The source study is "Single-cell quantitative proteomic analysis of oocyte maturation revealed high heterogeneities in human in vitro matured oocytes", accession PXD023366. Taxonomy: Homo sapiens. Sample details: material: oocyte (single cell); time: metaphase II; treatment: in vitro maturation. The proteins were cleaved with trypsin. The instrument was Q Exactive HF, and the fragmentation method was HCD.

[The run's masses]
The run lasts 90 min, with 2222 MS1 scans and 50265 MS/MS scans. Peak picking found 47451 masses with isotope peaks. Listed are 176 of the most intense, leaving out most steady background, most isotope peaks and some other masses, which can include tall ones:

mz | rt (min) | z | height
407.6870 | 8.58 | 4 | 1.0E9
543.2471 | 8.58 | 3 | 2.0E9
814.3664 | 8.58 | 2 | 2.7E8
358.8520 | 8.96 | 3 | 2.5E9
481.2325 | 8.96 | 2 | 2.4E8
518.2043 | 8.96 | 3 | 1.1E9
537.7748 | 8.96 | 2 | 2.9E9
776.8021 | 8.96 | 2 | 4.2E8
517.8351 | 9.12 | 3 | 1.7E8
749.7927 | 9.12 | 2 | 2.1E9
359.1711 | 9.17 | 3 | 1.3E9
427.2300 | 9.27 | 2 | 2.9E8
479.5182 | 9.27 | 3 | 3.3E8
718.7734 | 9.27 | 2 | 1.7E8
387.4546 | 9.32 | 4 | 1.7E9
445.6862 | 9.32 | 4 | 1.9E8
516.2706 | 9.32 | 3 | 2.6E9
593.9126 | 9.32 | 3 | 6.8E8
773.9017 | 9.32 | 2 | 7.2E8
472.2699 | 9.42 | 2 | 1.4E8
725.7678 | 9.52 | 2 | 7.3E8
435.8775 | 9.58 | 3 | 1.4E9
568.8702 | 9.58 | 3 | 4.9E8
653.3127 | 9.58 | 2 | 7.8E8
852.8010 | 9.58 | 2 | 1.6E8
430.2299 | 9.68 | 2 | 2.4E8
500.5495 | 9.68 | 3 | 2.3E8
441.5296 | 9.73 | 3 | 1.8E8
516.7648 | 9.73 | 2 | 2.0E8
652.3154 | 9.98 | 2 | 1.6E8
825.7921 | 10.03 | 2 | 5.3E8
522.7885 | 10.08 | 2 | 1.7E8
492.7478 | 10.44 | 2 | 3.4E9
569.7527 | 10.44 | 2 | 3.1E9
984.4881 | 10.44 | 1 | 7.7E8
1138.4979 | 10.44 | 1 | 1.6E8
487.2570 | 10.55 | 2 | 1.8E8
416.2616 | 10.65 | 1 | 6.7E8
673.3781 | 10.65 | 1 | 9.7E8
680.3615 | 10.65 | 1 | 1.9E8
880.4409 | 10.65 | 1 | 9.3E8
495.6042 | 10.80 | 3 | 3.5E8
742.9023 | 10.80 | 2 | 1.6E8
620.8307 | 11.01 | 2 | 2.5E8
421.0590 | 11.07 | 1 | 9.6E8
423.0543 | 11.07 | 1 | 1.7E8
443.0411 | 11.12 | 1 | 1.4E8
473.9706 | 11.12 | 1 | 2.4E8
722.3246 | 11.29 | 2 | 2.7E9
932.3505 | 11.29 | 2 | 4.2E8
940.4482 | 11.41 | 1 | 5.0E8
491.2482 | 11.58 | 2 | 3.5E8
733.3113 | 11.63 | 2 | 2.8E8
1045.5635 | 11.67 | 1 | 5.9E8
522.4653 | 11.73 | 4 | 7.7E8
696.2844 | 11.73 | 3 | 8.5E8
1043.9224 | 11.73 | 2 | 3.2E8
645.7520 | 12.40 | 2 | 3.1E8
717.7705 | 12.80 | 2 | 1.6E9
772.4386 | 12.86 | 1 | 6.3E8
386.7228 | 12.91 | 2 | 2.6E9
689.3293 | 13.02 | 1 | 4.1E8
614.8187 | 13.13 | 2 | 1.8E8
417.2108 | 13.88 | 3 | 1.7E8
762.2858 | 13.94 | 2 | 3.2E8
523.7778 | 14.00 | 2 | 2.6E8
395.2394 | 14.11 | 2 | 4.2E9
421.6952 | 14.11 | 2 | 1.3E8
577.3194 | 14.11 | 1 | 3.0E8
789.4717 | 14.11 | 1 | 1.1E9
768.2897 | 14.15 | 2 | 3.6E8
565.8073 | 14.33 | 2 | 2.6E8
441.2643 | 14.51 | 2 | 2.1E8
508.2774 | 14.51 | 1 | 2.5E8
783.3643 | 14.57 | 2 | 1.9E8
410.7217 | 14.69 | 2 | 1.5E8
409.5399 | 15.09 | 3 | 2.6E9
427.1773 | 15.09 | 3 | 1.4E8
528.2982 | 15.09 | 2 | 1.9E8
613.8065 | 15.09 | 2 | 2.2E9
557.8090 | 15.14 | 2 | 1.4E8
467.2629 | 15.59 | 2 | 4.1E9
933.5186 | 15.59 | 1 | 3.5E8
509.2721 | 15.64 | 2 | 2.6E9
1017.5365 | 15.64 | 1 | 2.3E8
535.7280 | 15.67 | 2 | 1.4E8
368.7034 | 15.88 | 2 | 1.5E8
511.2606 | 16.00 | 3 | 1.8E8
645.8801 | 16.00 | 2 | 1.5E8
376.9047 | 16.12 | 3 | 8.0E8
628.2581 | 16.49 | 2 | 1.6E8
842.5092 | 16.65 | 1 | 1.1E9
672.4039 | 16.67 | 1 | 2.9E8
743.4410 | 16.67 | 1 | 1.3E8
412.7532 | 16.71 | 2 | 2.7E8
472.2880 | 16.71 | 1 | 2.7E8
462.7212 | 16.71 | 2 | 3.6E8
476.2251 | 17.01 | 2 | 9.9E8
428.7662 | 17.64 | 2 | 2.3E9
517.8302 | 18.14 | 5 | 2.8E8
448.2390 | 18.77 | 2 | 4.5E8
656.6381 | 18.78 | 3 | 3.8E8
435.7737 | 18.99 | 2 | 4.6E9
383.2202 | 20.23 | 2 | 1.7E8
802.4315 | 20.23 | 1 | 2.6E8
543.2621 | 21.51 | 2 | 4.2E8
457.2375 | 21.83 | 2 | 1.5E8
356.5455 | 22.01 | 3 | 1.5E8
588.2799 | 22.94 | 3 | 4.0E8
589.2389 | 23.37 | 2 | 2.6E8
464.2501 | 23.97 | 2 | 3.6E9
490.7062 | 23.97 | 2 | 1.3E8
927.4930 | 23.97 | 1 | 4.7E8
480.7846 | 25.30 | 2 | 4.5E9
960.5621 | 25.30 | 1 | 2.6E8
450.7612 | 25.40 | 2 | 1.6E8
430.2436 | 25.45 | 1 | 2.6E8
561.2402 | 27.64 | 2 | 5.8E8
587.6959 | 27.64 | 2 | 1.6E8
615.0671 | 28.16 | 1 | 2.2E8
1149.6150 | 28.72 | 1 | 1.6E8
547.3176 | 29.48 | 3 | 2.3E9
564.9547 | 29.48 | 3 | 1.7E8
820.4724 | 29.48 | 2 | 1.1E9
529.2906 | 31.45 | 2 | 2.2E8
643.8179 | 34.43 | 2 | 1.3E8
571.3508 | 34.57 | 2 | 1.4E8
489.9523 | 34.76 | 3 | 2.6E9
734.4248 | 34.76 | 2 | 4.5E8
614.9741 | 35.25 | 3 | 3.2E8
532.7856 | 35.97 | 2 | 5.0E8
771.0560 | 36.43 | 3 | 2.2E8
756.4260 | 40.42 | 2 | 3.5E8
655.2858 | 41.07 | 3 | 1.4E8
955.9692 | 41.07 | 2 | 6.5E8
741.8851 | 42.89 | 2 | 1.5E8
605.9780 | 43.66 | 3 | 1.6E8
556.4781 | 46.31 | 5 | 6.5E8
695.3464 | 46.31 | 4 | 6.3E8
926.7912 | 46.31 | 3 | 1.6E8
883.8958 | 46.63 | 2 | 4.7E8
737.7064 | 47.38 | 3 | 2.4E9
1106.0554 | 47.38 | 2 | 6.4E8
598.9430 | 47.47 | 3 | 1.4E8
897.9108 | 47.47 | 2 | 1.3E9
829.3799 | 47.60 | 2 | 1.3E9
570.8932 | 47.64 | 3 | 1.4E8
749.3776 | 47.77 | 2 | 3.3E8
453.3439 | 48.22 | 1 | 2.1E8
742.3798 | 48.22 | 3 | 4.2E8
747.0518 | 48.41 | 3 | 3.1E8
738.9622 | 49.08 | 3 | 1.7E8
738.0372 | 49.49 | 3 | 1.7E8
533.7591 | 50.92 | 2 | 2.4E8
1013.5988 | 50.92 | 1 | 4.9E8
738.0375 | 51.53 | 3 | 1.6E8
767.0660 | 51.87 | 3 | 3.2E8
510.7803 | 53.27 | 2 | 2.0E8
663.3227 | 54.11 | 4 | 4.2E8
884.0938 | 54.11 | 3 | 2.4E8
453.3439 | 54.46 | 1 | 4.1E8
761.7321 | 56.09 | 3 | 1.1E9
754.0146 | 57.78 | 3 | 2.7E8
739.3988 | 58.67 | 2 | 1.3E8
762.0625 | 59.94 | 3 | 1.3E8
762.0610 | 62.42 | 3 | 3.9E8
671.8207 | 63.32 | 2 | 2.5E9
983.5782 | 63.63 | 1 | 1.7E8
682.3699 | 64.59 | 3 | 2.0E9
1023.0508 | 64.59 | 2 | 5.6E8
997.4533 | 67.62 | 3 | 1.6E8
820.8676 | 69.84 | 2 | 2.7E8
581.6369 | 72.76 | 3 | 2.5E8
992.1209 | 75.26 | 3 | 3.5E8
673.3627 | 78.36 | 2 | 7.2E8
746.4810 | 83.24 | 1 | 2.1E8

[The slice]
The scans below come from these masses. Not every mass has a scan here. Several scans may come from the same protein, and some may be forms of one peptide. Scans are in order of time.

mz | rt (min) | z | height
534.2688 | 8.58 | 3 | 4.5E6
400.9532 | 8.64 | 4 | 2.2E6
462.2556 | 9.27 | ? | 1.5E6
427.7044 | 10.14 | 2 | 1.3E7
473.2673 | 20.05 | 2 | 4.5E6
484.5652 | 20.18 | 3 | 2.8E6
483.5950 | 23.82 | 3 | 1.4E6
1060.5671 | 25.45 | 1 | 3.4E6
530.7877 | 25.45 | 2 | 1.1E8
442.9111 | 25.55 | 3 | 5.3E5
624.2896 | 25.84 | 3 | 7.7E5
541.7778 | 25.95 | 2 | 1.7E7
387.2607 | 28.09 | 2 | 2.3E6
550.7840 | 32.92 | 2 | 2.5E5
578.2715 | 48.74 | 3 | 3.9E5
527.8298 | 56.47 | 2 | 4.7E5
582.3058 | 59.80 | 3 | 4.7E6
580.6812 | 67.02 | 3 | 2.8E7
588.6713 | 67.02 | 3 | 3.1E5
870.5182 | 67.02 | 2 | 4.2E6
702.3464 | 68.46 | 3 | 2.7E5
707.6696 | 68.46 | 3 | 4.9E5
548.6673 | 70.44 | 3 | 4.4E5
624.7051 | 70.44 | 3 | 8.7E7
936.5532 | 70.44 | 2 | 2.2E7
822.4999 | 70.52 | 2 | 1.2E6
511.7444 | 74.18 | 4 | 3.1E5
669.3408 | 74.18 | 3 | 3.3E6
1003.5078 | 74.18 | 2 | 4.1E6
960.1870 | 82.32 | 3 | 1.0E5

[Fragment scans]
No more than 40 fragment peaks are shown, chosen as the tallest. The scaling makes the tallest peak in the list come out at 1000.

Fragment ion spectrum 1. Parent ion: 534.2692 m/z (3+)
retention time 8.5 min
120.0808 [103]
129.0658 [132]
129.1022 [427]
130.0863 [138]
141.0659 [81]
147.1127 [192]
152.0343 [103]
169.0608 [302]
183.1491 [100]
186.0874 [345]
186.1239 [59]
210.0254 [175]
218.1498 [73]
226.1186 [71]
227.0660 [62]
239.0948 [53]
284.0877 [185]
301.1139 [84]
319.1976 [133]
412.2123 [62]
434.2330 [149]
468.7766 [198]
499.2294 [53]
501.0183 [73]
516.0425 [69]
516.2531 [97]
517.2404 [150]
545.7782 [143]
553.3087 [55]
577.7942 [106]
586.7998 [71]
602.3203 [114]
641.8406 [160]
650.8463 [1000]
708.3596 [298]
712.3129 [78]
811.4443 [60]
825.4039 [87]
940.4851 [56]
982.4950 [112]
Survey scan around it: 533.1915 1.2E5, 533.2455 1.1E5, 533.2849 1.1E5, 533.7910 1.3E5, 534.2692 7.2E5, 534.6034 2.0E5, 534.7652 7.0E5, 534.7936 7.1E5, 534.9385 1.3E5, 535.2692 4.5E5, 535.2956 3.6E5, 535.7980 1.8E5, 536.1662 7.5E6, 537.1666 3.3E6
Annotation:
129.1022: y1-18
130.0863: y1-17
147.1127: y1
169.0608: b2-17
186.0874: b2
218.1498: y2
284.0877: b3-17
301.1139: b3
319.1976: y3
434.2330: y12^3
545.7782: y10^2
553.3087: int. PLADR
602.3203: y11^2
641.8406: y12-18^2
650.8463: y12^2
708.3596: y13^2
Plausible peptides: {"GQDPLADRGEKDTAK": "99%"}

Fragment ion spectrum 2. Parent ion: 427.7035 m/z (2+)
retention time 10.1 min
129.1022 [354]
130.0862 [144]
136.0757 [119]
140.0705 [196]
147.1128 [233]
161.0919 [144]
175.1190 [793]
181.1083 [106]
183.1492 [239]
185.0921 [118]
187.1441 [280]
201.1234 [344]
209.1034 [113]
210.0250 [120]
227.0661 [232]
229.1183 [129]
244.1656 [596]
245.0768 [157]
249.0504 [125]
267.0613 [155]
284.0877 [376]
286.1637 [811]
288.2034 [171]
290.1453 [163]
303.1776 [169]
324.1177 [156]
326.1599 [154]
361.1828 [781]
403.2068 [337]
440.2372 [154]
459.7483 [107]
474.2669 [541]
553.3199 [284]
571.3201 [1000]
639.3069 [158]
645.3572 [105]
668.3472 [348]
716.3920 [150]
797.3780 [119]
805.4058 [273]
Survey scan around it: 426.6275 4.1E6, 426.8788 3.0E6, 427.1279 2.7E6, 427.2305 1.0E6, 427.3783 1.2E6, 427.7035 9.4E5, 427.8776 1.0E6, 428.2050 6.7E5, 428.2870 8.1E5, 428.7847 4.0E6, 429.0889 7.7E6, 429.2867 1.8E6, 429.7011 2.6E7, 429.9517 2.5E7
Annotation:
175.1190: y1
227.0661: int. Q[-17.0265]D
267.0613: b3-17
284.0877: b3
286.1637: y5^2
290.1453: y2
324.1177: int. Q[-17.0265]DP
361.1828: y3
474.2669: y4
571.3201: y5
797.3780: y7
Plausible peptides: {"GQ[-17.0265]DPLADR": "70%", "something unlisted": "30%"}

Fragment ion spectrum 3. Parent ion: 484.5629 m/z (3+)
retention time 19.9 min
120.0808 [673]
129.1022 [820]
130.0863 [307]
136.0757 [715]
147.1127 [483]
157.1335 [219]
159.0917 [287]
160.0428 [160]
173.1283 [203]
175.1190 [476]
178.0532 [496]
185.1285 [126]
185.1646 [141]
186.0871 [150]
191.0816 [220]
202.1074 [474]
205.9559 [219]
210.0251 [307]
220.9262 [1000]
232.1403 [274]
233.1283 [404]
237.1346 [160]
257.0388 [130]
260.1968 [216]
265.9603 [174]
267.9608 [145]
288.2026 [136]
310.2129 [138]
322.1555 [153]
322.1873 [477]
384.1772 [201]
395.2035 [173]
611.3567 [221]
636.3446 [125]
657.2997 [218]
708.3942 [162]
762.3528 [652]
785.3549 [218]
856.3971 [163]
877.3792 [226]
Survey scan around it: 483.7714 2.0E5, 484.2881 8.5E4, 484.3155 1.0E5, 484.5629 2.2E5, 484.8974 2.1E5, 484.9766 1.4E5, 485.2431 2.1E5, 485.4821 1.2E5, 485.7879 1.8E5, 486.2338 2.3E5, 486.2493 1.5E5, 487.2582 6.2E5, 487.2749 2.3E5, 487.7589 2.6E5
Annotation:
120.0808: immonium F
136.0757: immonium Y
159.0917: immonium W
175.1190: y1
233.1283: a2
322.1873: y2
762.3528: y6
877.3792: y7
Plausible peptides: {"PYWKDPNNDFR": "70%", "something unlisted": "30%"}

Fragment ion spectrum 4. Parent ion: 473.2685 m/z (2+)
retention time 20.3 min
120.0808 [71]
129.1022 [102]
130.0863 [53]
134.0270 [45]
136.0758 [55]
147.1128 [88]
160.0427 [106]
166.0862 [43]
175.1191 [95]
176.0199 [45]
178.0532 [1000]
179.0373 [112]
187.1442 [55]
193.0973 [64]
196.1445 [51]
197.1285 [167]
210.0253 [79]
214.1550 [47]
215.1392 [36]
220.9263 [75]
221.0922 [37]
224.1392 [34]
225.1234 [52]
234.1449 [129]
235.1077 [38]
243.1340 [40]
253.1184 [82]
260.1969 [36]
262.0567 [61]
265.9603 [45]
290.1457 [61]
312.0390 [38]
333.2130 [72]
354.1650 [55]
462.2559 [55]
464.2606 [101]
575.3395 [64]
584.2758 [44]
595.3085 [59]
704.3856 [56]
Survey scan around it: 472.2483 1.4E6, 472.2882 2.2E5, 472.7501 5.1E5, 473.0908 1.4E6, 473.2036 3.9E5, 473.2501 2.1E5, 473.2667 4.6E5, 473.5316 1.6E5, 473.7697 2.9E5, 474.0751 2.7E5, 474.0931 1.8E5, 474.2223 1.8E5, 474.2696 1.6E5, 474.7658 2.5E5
Annotation:
129.1022: y1-18
130.0863: y1-17
147.1128: y1
214.1550: a2
224.1392: b2-18
225.1234: b2-17
234.1449: y2
333.2130: y3
354.1650: b3-17
462.2559: y4
464.2606: p-18^2
575.3395: y5
595.3085: b5-18
704.3856: y6
Plausible peptides: {"QLELEVSK": "99%"}

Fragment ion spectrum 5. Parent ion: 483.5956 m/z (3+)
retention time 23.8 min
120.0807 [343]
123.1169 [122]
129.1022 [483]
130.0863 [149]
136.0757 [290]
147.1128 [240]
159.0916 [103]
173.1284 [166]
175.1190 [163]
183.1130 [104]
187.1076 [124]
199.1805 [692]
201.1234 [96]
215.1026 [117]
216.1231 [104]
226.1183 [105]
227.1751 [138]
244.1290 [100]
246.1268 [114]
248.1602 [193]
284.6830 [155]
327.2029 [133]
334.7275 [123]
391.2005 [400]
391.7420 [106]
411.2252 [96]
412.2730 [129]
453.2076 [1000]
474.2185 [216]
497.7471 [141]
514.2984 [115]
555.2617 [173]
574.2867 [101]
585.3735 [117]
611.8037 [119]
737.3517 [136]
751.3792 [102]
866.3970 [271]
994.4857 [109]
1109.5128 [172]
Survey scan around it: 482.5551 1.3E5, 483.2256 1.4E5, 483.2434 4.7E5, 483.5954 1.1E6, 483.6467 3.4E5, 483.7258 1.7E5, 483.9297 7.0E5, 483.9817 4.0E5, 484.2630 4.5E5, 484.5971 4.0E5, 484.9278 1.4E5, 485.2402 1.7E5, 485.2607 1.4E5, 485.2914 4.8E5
Annotation:
129.1022: y1-18
130.0863: y1-17
136.0757: immonium Y
147.1128: y1
199.1805: a2
227.1751: b2
248.1602: y2
411.2252: y3
497.7471: y7^2
555.2617: y8^2
574.2867: y4
611.8037: y9^2
737.3517: y5
866.3970: y6
994.4857: y7
1109.5128: y8
Plausible peptides: {"IIIDKEYYYTK": "99%"}

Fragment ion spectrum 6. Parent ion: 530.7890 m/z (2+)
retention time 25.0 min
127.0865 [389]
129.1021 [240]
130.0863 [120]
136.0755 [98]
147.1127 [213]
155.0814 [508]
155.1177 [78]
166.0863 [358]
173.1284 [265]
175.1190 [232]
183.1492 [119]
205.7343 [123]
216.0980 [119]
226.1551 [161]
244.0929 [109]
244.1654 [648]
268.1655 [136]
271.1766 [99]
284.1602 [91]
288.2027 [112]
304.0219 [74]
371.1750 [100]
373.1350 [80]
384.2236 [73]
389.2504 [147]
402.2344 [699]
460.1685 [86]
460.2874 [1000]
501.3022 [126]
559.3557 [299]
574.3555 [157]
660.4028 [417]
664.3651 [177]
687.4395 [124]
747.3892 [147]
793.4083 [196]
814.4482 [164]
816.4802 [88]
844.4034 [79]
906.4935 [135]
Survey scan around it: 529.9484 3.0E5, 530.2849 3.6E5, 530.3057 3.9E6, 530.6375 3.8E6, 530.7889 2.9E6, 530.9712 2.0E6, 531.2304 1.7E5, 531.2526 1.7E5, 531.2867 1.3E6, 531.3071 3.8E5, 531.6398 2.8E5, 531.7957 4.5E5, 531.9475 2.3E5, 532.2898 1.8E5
Annotation:
127.0865: a2
129.1021: y1-18
130.0863: y1-17
136.0755: immonium Y
147.1127: y1
155.0814: b2
268.1655: b3
284.1602: int. VPS
384.2236: y4-18
402.2344: y4
501.3022: y5
664.3651: y6
793.4083: y7
906.4935: y8
Plausible peptides: {"GPLEYVPSAK": "99%"}

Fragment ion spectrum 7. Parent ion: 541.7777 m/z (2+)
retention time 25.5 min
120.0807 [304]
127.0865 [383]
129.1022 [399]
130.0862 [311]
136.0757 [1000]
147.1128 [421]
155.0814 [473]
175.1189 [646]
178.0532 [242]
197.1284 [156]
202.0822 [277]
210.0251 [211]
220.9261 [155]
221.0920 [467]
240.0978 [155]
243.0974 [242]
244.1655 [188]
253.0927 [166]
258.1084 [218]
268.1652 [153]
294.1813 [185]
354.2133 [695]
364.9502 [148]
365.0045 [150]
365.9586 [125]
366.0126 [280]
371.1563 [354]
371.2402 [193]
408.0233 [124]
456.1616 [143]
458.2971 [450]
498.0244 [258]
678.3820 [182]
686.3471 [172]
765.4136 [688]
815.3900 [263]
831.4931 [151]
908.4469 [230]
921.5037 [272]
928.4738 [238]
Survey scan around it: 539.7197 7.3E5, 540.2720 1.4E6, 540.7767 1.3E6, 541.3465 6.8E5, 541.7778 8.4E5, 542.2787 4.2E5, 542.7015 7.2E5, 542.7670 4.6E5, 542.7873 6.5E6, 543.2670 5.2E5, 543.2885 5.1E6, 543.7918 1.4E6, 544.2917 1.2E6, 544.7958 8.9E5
Annotation:
127.0865: a2
129.1022: y1-18
130.0862: y1-17
136.0757: immonium Y
147.1128: y1
155.0814: b2
268.1652: b3
815.3900: y7
928.4738: y8
Plausible peptides: {"GPLEYVPSAK and a sodium ion in place of a proton (+21.982 Da), position not fixed by the fragments": "40%", "something unlisted": "60%"}

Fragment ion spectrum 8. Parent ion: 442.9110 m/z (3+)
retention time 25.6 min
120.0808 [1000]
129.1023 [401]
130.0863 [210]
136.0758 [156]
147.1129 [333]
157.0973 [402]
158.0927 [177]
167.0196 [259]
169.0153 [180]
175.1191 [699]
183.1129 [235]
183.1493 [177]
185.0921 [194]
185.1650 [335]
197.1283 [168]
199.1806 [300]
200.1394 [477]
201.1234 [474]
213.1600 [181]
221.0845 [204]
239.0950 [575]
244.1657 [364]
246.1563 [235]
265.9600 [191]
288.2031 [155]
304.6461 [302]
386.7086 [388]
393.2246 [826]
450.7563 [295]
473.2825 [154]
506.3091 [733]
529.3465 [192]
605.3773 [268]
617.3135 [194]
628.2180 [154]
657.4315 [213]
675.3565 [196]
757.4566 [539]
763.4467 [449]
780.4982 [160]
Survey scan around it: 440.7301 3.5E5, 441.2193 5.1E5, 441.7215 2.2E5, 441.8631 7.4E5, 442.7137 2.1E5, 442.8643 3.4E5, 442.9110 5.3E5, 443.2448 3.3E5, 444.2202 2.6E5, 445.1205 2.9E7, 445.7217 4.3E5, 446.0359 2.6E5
Annotation:
120.0808: immonium F
157.0973: a2
158.0927: y1-17
175.1191: y1
183.1129: int. TV-18
185.0921: b2
185.1650: int. VL-28
201.1234: int. TV
213.1600: int. VL
246.1563: y2
393.2246: y3
450.7563: y8^2
506.3091: y4
605.3773: y5
763.4467: y7
Plausible peptides: {"SPLEHGTVLFAR": "99%"}

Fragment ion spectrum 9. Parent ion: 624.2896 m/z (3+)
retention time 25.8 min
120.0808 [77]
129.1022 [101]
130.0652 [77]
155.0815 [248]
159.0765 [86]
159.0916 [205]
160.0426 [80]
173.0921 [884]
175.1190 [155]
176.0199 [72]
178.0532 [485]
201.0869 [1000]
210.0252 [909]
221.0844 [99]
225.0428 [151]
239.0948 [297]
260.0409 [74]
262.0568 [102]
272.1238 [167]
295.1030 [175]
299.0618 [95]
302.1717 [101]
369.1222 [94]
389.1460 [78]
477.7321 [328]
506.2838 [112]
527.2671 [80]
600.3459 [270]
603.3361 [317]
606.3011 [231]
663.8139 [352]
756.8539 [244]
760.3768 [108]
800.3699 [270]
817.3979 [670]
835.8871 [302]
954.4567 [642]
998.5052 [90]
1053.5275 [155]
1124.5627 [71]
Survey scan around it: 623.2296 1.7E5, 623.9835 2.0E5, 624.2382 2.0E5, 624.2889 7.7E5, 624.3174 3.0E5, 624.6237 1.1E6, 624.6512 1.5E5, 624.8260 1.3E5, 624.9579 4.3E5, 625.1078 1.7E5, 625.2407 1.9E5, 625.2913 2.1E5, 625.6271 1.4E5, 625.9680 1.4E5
Annotation:
159.0765: int. AS
159.0916: immonium W
173.0921: a2
175.1190: y1
201.0869: b2
272.1238: b3
389.1460: int. SWD
477.7321: y8^2
527.2671: y9^2
600.3459: y5
606.3011: y11^2
663.8139: y12^2
756.8539: y13^2
760.3768: y6
800.3699: y14^2
817.3979: y7
835.8871: y15^2
954.4567: y8
1053.5275: y9
1124.5627: y10
Plausible peptides: {"AEASWDSAVHGC[+57.0215]PQLSR": "99%"}

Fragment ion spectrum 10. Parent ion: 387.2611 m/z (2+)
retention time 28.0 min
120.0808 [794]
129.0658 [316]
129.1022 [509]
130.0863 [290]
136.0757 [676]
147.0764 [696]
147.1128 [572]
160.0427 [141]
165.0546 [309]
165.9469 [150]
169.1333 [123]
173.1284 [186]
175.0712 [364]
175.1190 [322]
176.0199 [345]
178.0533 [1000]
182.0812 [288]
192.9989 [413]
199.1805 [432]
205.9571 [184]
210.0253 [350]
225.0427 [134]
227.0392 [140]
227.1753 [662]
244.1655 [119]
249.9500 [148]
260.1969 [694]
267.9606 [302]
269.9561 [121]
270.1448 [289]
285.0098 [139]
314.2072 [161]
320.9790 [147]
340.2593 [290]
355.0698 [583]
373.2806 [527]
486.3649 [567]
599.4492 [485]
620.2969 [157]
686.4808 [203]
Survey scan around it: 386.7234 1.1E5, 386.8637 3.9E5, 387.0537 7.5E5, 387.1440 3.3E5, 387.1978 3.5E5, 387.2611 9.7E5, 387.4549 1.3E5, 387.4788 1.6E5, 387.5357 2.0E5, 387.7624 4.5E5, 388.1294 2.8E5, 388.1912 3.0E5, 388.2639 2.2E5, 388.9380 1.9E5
Annotation:
129.1022: y1-18
130.0863: y1-17
147.0764: a2
147.1128: y1
175.0712: b2
260.1969: y2
270.1448: b3-18
314.2072: int. SLI
340.2593: int. LII
373.2806: y3
486.3649: y4
599.4492: y5
686.4808: y6
Plausible peptides: {"SSLIILK": "50%", "SSLIIIK": "50%"}
Leucine and isoleucine cannot be told apart here.

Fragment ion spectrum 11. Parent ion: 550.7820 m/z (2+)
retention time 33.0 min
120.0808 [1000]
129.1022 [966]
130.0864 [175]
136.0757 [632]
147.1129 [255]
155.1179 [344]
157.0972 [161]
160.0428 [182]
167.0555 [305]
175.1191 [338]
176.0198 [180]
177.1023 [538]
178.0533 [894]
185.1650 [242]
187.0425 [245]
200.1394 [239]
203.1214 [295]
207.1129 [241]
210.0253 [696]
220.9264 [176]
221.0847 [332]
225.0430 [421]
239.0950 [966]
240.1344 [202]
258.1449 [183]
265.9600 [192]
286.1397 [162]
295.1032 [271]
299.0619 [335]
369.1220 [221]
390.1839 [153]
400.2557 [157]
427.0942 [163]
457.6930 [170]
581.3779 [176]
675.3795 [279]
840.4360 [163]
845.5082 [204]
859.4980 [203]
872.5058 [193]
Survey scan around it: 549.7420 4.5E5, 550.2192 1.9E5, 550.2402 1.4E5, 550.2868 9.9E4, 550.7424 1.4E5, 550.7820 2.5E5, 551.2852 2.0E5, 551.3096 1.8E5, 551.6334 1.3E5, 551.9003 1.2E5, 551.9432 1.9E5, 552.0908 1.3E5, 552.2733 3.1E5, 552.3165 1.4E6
Annotation:
129.1022: y1-18
130.0864: y1-17
147.1129: y1
258.1449: y2-18
840.4360: y6
Plausible peptides: {"M[+15.9949]LLQWHEK": "50%", "something unlisted": "50%"}

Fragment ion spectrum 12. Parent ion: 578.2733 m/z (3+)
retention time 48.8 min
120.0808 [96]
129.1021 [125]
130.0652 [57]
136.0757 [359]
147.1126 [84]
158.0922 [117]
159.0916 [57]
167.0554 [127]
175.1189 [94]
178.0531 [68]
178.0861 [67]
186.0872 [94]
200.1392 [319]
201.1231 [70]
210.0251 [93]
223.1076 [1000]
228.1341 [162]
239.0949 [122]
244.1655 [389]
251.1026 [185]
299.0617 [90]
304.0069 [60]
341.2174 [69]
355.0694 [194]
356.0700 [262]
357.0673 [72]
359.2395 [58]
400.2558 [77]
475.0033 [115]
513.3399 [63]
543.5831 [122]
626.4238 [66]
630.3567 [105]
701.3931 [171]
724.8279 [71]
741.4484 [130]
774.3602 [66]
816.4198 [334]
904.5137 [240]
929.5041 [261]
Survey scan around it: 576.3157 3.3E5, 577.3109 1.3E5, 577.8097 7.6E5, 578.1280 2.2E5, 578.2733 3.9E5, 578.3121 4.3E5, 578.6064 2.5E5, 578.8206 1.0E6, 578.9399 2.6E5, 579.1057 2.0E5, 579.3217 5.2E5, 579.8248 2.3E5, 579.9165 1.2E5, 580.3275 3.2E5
Annotation: no assignments
Plausible peptides: unknown

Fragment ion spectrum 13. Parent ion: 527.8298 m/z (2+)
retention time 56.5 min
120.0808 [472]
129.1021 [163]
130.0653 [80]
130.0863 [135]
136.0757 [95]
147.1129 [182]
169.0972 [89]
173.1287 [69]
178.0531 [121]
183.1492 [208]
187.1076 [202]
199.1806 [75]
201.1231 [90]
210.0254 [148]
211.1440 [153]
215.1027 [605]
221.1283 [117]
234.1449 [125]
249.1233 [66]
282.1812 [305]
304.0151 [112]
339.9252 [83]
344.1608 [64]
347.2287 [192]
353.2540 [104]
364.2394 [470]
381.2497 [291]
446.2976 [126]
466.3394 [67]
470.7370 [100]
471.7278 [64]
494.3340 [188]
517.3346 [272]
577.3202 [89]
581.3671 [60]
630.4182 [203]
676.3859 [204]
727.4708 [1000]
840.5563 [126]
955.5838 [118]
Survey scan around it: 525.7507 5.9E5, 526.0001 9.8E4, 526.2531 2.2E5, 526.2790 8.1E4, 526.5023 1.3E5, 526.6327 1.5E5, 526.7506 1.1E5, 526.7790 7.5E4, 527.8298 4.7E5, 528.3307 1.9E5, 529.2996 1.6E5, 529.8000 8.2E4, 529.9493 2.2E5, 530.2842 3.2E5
Annotation:
129.1021: y1-18
130.0863: y1-17
147.1129: y1
173.1287: int. LS-28
183.1492: int. LP-28
187.1076: a2
201.1231: int. LS
211.1440: int. LP
215.1027: b2
234.1449: y2
282.1812: int. PLA
347.2287: y3
364.2394: y7^2
381.2497: int. PLAV
446.2976: y4
494.3340: int. PLAVL
517.3346: y5
581.3671: int. PLAVLS
630.4182: y6
727.4708: y7
840.5563: y8
955.5838: y9
Plausible peptides: {"VDLPLAVLSK": "99%"}

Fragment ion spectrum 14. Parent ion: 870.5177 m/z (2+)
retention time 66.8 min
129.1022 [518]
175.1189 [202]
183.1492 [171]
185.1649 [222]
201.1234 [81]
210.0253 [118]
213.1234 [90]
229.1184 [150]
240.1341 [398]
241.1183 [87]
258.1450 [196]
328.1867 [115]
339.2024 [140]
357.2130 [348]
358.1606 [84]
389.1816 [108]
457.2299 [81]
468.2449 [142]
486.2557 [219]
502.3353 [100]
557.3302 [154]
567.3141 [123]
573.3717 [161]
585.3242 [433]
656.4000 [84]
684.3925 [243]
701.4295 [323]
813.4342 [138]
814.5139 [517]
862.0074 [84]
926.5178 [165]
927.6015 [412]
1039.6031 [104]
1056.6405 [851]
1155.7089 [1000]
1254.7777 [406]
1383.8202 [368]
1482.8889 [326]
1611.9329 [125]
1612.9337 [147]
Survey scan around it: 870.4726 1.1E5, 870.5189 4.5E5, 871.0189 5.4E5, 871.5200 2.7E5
Annotation:
175.1189: y1
201.1234: int. EV-28
229.1184: int. EV
240.1341: b2-18
241.1183: b2-17
258.1450: b2
328.1867: int. VEV
339.2024: b3-18
357.2130: b3
358.1606: int. EVE
457.2299: int. EVEV
468.2449: b4-18
486.2557: b4
502.3353: y4
557.3302: a5
567.3141: b5-18
573.3717: y5
585.3242: b5
656.4000: a6
684.3925: b6
701.4295: y6
813.4342: b7
814.5139: y7
862.0074: p-17^2
926.5178: b8
927.6015: y8
1039.6031: b9
1056.6405: y9
1155.7089: y10
1254.7777: y11
1383.8202: y12
1482.8889: y13
1611.9329: y14
1612.9337: y14 iso1
Plausible peptides: {"KEVEVVEIIQATIIR": "99%"}

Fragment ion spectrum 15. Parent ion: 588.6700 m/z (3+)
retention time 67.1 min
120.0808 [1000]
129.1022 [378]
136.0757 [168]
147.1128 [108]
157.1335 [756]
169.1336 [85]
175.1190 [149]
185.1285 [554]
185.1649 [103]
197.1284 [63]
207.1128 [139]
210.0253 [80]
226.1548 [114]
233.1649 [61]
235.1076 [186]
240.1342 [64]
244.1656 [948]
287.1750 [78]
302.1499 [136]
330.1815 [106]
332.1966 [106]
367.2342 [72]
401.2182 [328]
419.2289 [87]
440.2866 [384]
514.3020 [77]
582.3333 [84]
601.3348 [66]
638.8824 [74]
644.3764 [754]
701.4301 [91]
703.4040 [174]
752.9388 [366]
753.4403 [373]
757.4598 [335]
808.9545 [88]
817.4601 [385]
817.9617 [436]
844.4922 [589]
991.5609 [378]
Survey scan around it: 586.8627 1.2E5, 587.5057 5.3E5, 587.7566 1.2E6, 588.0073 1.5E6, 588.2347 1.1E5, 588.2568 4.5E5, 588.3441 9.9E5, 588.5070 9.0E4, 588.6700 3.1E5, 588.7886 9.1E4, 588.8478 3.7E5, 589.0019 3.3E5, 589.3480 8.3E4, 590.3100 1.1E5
Annotation: no assignments
Plausible peptides: none found

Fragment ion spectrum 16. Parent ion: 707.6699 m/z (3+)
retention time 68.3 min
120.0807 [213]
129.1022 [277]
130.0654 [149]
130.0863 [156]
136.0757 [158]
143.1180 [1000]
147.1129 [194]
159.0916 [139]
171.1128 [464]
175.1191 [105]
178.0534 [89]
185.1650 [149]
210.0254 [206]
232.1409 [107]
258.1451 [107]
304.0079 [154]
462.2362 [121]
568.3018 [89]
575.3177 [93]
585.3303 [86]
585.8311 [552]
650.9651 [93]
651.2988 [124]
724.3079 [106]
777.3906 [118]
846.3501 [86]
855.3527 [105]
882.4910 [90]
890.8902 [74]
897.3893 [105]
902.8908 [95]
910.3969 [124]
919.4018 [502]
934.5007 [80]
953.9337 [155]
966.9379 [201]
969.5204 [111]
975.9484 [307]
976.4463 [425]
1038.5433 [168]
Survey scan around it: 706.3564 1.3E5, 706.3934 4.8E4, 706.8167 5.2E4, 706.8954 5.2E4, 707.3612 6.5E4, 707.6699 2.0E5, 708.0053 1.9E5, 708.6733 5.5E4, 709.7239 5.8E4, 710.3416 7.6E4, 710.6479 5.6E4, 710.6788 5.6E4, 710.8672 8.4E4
Annotation:
129.1022: y1-18
130.0863: y1-17
136.0757: immonium Y
143.1180: a2
147.1129: y1
159.0916: immonium W
171.1128: b2
258.1451: y2-18
462.2362: y3
575.3177: y4
650.9651: y16^3
651.2988: y16^3 iso1
890.8902: y14^2
910.3969: y15-18^2
919.4018: y15^2
966.9379: y16-18^2
975.9484: y16^2
976.4463: y16^2 iso1
Plausible peptides: {"AVIGSTYMLTQDEVLWEK + a calcium ion in place of two protons (+37.947 Da) (site open)": "40%", "something unlisted": "60%"}

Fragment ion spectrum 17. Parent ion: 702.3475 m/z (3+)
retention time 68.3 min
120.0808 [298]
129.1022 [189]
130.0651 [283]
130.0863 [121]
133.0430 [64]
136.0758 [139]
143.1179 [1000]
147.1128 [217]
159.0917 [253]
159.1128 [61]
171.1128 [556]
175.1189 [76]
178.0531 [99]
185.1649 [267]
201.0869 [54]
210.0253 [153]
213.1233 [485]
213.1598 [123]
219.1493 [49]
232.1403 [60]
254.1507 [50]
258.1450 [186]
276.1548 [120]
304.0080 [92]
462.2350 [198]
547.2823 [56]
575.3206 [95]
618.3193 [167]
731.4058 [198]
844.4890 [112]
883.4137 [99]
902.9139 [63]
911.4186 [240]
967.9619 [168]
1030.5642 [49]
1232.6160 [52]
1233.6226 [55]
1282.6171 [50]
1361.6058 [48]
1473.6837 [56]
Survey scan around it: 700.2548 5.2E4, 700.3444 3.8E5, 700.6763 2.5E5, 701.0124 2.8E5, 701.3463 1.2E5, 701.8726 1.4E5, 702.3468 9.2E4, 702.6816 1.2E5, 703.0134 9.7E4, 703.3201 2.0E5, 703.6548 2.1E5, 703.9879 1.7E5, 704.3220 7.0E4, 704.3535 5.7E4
Annotation:
129.1022: y1-18
130.0863: y1-17
136.0758: immonium Y
143.1179: a2
147.1128: y1
159.0917: immonium W
171.1128: b2
185.1649: int. VI-28
213.1598: int. VI
258.1450: y2-18
276.1548: y2
462.2350: y3
575.3206: y4
902.9139: y15-17^2
911.4186: y15^2
967.9619: y16^2
1282.6171: y10
Plausible peptides: {"AVIGSTYMLTQDEVLWEK with a sodium ion in place of a proton (+21.982 Da) (unlocalised)": "40%", "something unlisted": "60%"}

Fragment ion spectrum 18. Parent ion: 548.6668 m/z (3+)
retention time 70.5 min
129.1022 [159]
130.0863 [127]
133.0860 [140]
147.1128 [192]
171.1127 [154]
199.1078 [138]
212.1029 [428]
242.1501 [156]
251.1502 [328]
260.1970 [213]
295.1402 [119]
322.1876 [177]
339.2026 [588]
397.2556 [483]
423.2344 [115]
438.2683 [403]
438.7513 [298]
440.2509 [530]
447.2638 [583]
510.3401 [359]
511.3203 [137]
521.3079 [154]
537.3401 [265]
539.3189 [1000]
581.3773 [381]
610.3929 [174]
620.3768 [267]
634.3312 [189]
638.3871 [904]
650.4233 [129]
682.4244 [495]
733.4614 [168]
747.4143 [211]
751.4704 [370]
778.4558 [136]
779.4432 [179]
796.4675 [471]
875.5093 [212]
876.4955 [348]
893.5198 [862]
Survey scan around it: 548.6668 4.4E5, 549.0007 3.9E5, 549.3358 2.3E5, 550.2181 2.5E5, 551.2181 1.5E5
Annotation:
129.1022: y1-18
130.0863: y1-17
147.1128: y1
171.1127: a2
199.1078: b2
212.1029: int. PN
242.1501: int. LQ
251.1502: int. LH
260.1970: y2
322.1876: int. ALH
339.2026: int. PLQ
397.2556: y3
423.2344: int. TALH
438.2683: int. PLQV
438.7513: y8-17^2
440.2509: b4
447.2638: y8^2
510.3401: y4
511.3203: a5
521.3079: b5-18
537.3401: int. PLQVV
539.3189: b5
581.3773: y5
610.3929: a6
620.3768: b6-18
634.3312: int. PNTALH
638.3871: b6
650.4233: int. PLQVVL
682.4244: y6
733.4614: b7-18
751.4704: b7
778.4558: y7-18
779.4432: y7-17
796.4675: y7
875.5093: y8-18
876.4955: y8-17
893.5198: y8
Plausible peptides: {"TPLQVVLPNTALHLK": "99%"}

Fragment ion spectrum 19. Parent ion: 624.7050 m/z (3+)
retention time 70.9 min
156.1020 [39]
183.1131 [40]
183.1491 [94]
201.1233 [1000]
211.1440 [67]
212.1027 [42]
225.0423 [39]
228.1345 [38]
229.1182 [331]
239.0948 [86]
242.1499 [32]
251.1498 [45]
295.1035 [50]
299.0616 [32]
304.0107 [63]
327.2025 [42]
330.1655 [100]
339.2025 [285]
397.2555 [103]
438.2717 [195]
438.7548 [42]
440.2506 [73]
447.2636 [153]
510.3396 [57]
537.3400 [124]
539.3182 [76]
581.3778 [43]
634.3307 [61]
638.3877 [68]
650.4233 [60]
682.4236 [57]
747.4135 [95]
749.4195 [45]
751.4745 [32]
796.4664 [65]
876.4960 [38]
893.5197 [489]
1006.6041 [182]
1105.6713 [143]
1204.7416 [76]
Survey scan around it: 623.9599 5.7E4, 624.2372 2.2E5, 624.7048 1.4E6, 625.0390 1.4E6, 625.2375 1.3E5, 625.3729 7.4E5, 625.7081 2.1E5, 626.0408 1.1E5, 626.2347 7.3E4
Against scan 18, this peptide measures about 228.11 Da heavier. The two peak together, so the shorter may have broken off the longer in the ion source. The peaks in common include that scan's y3, y4, y5, y6, y7, y8 and y8^2.
Annotation:
183.1491: int. PL-28
201.1233: a2
211.1440: int. PL
212.1027: int. PN
228.1345: int. QV
229.1182: b2
242.1499: int. LQ
251.1498: int. LH
327.2025: int. QVV
330.1655: b3
339.2025: int. PLQ
397.2555: y3
438.2717: int. PLQV
438.7548: y8-17^2
440.2506: int. TPLQ
447.2636: y8^2
510.3396: y4
537.3400: int. PLQVV
581.3778: y5
634.3307: int. PNTALH
650.4233: int. PLQVVL
682.4236: y6
749.4195: b7-18
796.4664: y7
876.4960: y8-17
893.5197: y8
1006.6041: y9
1105.6713: y10
1204.7416: y11
Plausible peptides: {"DITPLQVVLPNTALHLK": "99%"}

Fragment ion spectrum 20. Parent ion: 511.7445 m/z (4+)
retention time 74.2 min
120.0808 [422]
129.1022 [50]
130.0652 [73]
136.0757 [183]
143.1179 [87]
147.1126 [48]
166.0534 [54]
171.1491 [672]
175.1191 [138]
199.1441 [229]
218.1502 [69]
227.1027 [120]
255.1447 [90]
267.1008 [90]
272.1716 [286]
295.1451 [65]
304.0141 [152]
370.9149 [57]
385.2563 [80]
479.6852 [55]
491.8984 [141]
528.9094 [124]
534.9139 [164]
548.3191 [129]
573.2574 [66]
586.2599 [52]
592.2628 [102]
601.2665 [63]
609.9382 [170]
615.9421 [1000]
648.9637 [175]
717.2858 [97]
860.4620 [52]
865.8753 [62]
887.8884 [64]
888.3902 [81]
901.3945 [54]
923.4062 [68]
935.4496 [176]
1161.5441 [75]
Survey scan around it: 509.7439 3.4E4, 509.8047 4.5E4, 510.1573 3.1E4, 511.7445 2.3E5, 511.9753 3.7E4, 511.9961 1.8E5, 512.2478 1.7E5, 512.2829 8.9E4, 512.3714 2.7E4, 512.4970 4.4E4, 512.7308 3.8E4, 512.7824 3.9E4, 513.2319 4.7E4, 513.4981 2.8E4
Annotation:
120.0808: immonium F
136.0757: immonium Y
171.1491: a2
175.1191: y1
199.1441: b2
255.1447: y2-17
272.1716: y2
385.2563: y3
548.3191: y4
860.4620: y8
887.8884: y15^2
888.3902: y15^2 iso1
923.4062: y16^2
Plausible peptides: {"VVAGDEWLFEGPGTYIPR with a calcium ion in place of two protons (+37.947 Da) (unlocalised)": "40%", "something unlisted": "60%"}

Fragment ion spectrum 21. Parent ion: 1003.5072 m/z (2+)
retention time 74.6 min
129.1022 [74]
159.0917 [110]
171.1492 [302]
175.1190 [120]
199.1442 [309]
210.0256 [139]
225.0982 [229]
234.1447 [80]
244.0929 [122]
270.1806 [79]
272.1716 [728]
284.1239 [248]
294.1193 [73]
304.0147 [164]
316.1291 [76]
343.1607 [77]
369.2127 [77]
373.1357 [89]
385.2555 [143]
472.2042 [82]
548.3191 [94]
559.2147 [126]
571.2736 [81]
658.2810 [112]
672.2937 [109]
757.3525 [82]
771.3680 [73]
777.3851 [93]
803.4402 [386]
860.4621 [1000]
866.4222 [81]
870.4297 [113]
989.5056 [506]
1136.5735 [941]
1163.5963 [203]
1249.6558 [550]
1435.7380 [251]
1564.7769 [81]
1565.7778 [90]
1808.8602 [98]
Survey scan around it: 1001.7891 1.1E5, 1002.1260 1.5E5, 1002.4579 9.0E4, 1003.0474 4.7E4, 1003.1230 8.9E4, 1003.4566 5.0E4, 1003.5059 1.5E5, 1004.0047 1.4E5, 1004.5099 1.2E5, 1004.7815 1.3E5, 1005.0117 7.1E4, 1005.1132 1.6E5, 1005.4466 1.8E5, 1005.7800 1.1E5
Annotation:
159.0917: immonium W
171.1492: a2
175.1190: y1
199.1442: b2
244.0929: int. AGD
270.1806: b3
272.1716: y2
284.1239: int. EGP
316.1291: int. EW
343.1607: int. VAGD
373.1357: int. AGDE
385.2555: y3
548.3191: y4
571.2736: b6
757.3525: b7
803.4402: y7
860.4621: y8
870.4297: b8
989.5056: y9
1136.5735: y10
1249.6558: y11
1435.7380: y12
1564.7769: y13
1565.7778: y13 iso1
Plausible peptides: {"VVAGDEWLFEGPGTYIPR": "99%"}

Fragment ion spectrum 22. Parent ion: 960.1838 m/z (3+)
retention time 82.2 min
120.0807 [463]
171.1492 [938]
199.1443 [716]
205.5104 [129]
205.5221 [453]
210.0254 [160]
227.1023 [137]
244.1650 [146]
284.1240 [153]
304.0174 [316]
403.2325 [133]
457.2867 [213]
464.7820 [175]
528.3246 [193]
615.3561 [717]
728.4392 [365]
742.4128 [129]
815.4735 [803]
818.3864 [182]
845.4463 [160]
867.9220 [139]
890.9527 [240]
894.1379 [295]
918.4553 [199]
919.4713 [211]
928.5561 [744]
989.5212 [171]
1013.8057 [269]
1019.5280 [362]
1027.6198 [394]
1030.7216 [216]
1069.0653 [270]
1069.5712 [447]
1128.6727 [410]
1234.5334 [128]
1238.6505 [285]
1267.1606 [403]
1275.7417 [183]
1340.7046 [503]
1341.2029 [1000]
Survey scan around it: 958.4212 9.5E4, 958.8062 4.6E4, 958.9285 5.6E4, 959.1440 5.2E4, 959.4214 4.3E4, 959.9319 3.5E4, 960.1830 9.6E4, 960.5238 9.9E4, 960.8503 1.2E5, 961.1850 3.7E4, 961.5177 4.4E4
Annotation:
120.0807: immonium F
171.1492: a2
199.1443: b2
227.1023: int. PE
244.1650: y2
284.1240: int. GPE
403.2325: b4
457.2867: y4
464.7820: y9^2
528.3246: y5
615.3561: y6
728.4392: y7
742.4128: b7
815.4735: y8
890.9527: y16^2
894.1379: y25^3
919.4713: y17^2
928.5561: y9
1019.5280: y19^2
1027.6198: y10
1069.0653: y20^2
1069.5712: y20^2 iso1
1128.6727: y11
1238.6505: y23^2
1267.1606: y24^2
1275.7417: y12
1340.7046: y25^2
1341.2029: y25^2 iso1
Plausible peptides: {"VVFGPELVSLGPEEQFTVLSLSAGRPK plus a sodium ion in place of a proton (+21.982 Da), site not determined": "90%"}

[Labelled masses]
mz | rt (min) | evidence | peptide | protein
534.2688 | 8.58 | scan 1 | GQDPLADRGEKDTAK | MVP
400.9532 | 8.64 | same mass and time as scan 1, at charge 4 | GQDPLADRGEKDTAK | MVP
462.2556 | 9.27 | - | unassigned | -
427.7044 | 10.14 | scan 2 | GQ[-17.0265]DPLADR (uncertain) | MVP, if the peptide is right
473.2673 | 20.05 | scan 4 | QLELEVSK | MVP
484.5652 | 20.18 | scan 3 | PYWKDPNNDFR (uncertain) | TXNDC17, if the peptide is right
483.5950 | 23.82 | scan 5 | IIIDKEYYYTK | COPS6
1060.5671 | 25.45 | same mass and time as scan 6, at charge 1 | GPLEYVPSAK | MVP
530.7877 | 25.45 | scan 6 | GPLEYVPSAK | MVP
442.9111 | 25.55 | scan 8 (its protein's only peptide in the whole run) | SPLEHGTVLFAR | NGB (rests on one peptide)
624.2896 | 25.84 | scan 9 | AEASWDSAVHGC[+57.0215]PQLSR | KIF13B
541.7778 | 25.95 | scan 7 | GPLEYVPSAK, carrying a sodium ion in place of a proton (+21.982 Da) at an undetermined site (only a guess) | MVP, if the peptide is right
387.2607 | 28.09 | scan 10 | SSLIILK (I or L uncertain) | PSMA5 (or a close relative)
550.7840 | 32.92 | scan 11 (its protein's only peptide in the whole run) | M[+15.9949]LLQWHEK (uncertain) | ARPC5, if the peptide is right (rests on one peptide)
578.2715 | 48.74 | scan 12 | unassigned | -
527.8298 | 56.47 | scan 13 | VDLPLAVLSK | DCTPP1
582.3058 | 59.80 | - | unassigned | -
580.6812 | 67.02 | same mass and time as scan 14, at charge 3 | KEVEVVEIIQATIIR | MVP
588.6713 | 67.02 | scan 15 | unassigned | -
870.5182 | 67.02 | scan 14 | KEVEVVEIIQATIIR | MVP
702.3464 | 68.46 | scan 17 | AVIGSTYMLTQDEVLWEK, carrying a sodium ion in place of a proton (+21.982 Da) at an undetermined site (only a guess) | MVP, if the peptide is right
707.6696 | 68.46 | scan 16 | AVIGSTYMLTQDEVLWEK and a calcium ion in place of two protons (+37.947 Da), position not fixed by the fragments (only a guess) | MVP, if the peptide is right
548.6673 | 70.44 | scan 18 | TPLQVVLPNTALHLK | MVP
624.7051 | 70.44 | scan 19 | DITPLQVVLPNTALHLK | MVP
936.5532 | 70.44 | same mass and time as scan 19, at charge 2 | DITPLQVVLPNTALHLK | MVP
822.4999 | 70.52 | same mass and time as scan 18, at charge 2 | TPLQVVLPNTALHLK | MVP
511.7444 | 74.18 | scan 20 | VVAGDEWLFEGPGTYIPR with a calcium ion in place of two protons (+37.947 Da); the site is not settled (only a guess) | MVP, if the peptide is right
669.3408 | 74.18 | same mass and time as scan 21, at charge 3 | VVAGDEWLFEGPGTYIPR | MVP
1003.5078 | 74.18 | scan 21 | VVAGDEWLFEGPGTYIPR | MVP
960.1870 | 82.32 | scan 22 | VVFGPELVSLGPEEQFTVLSLSAGRPK with a sodium ion in place of a proton (+21.982 Da) (unlocalised) | MVP

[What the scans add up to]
- Scans 1, 4, 6, 14, 18, 19, 21 and 22: 8 peptides of Major vault protein (MVP, Q14764). These scans cover residues 108-124, 137-169, 361-370, 430-444, 480-506 and 776-783 of its 893 residues. Scans 2, 7, 16, 17 and 20 may belong here too.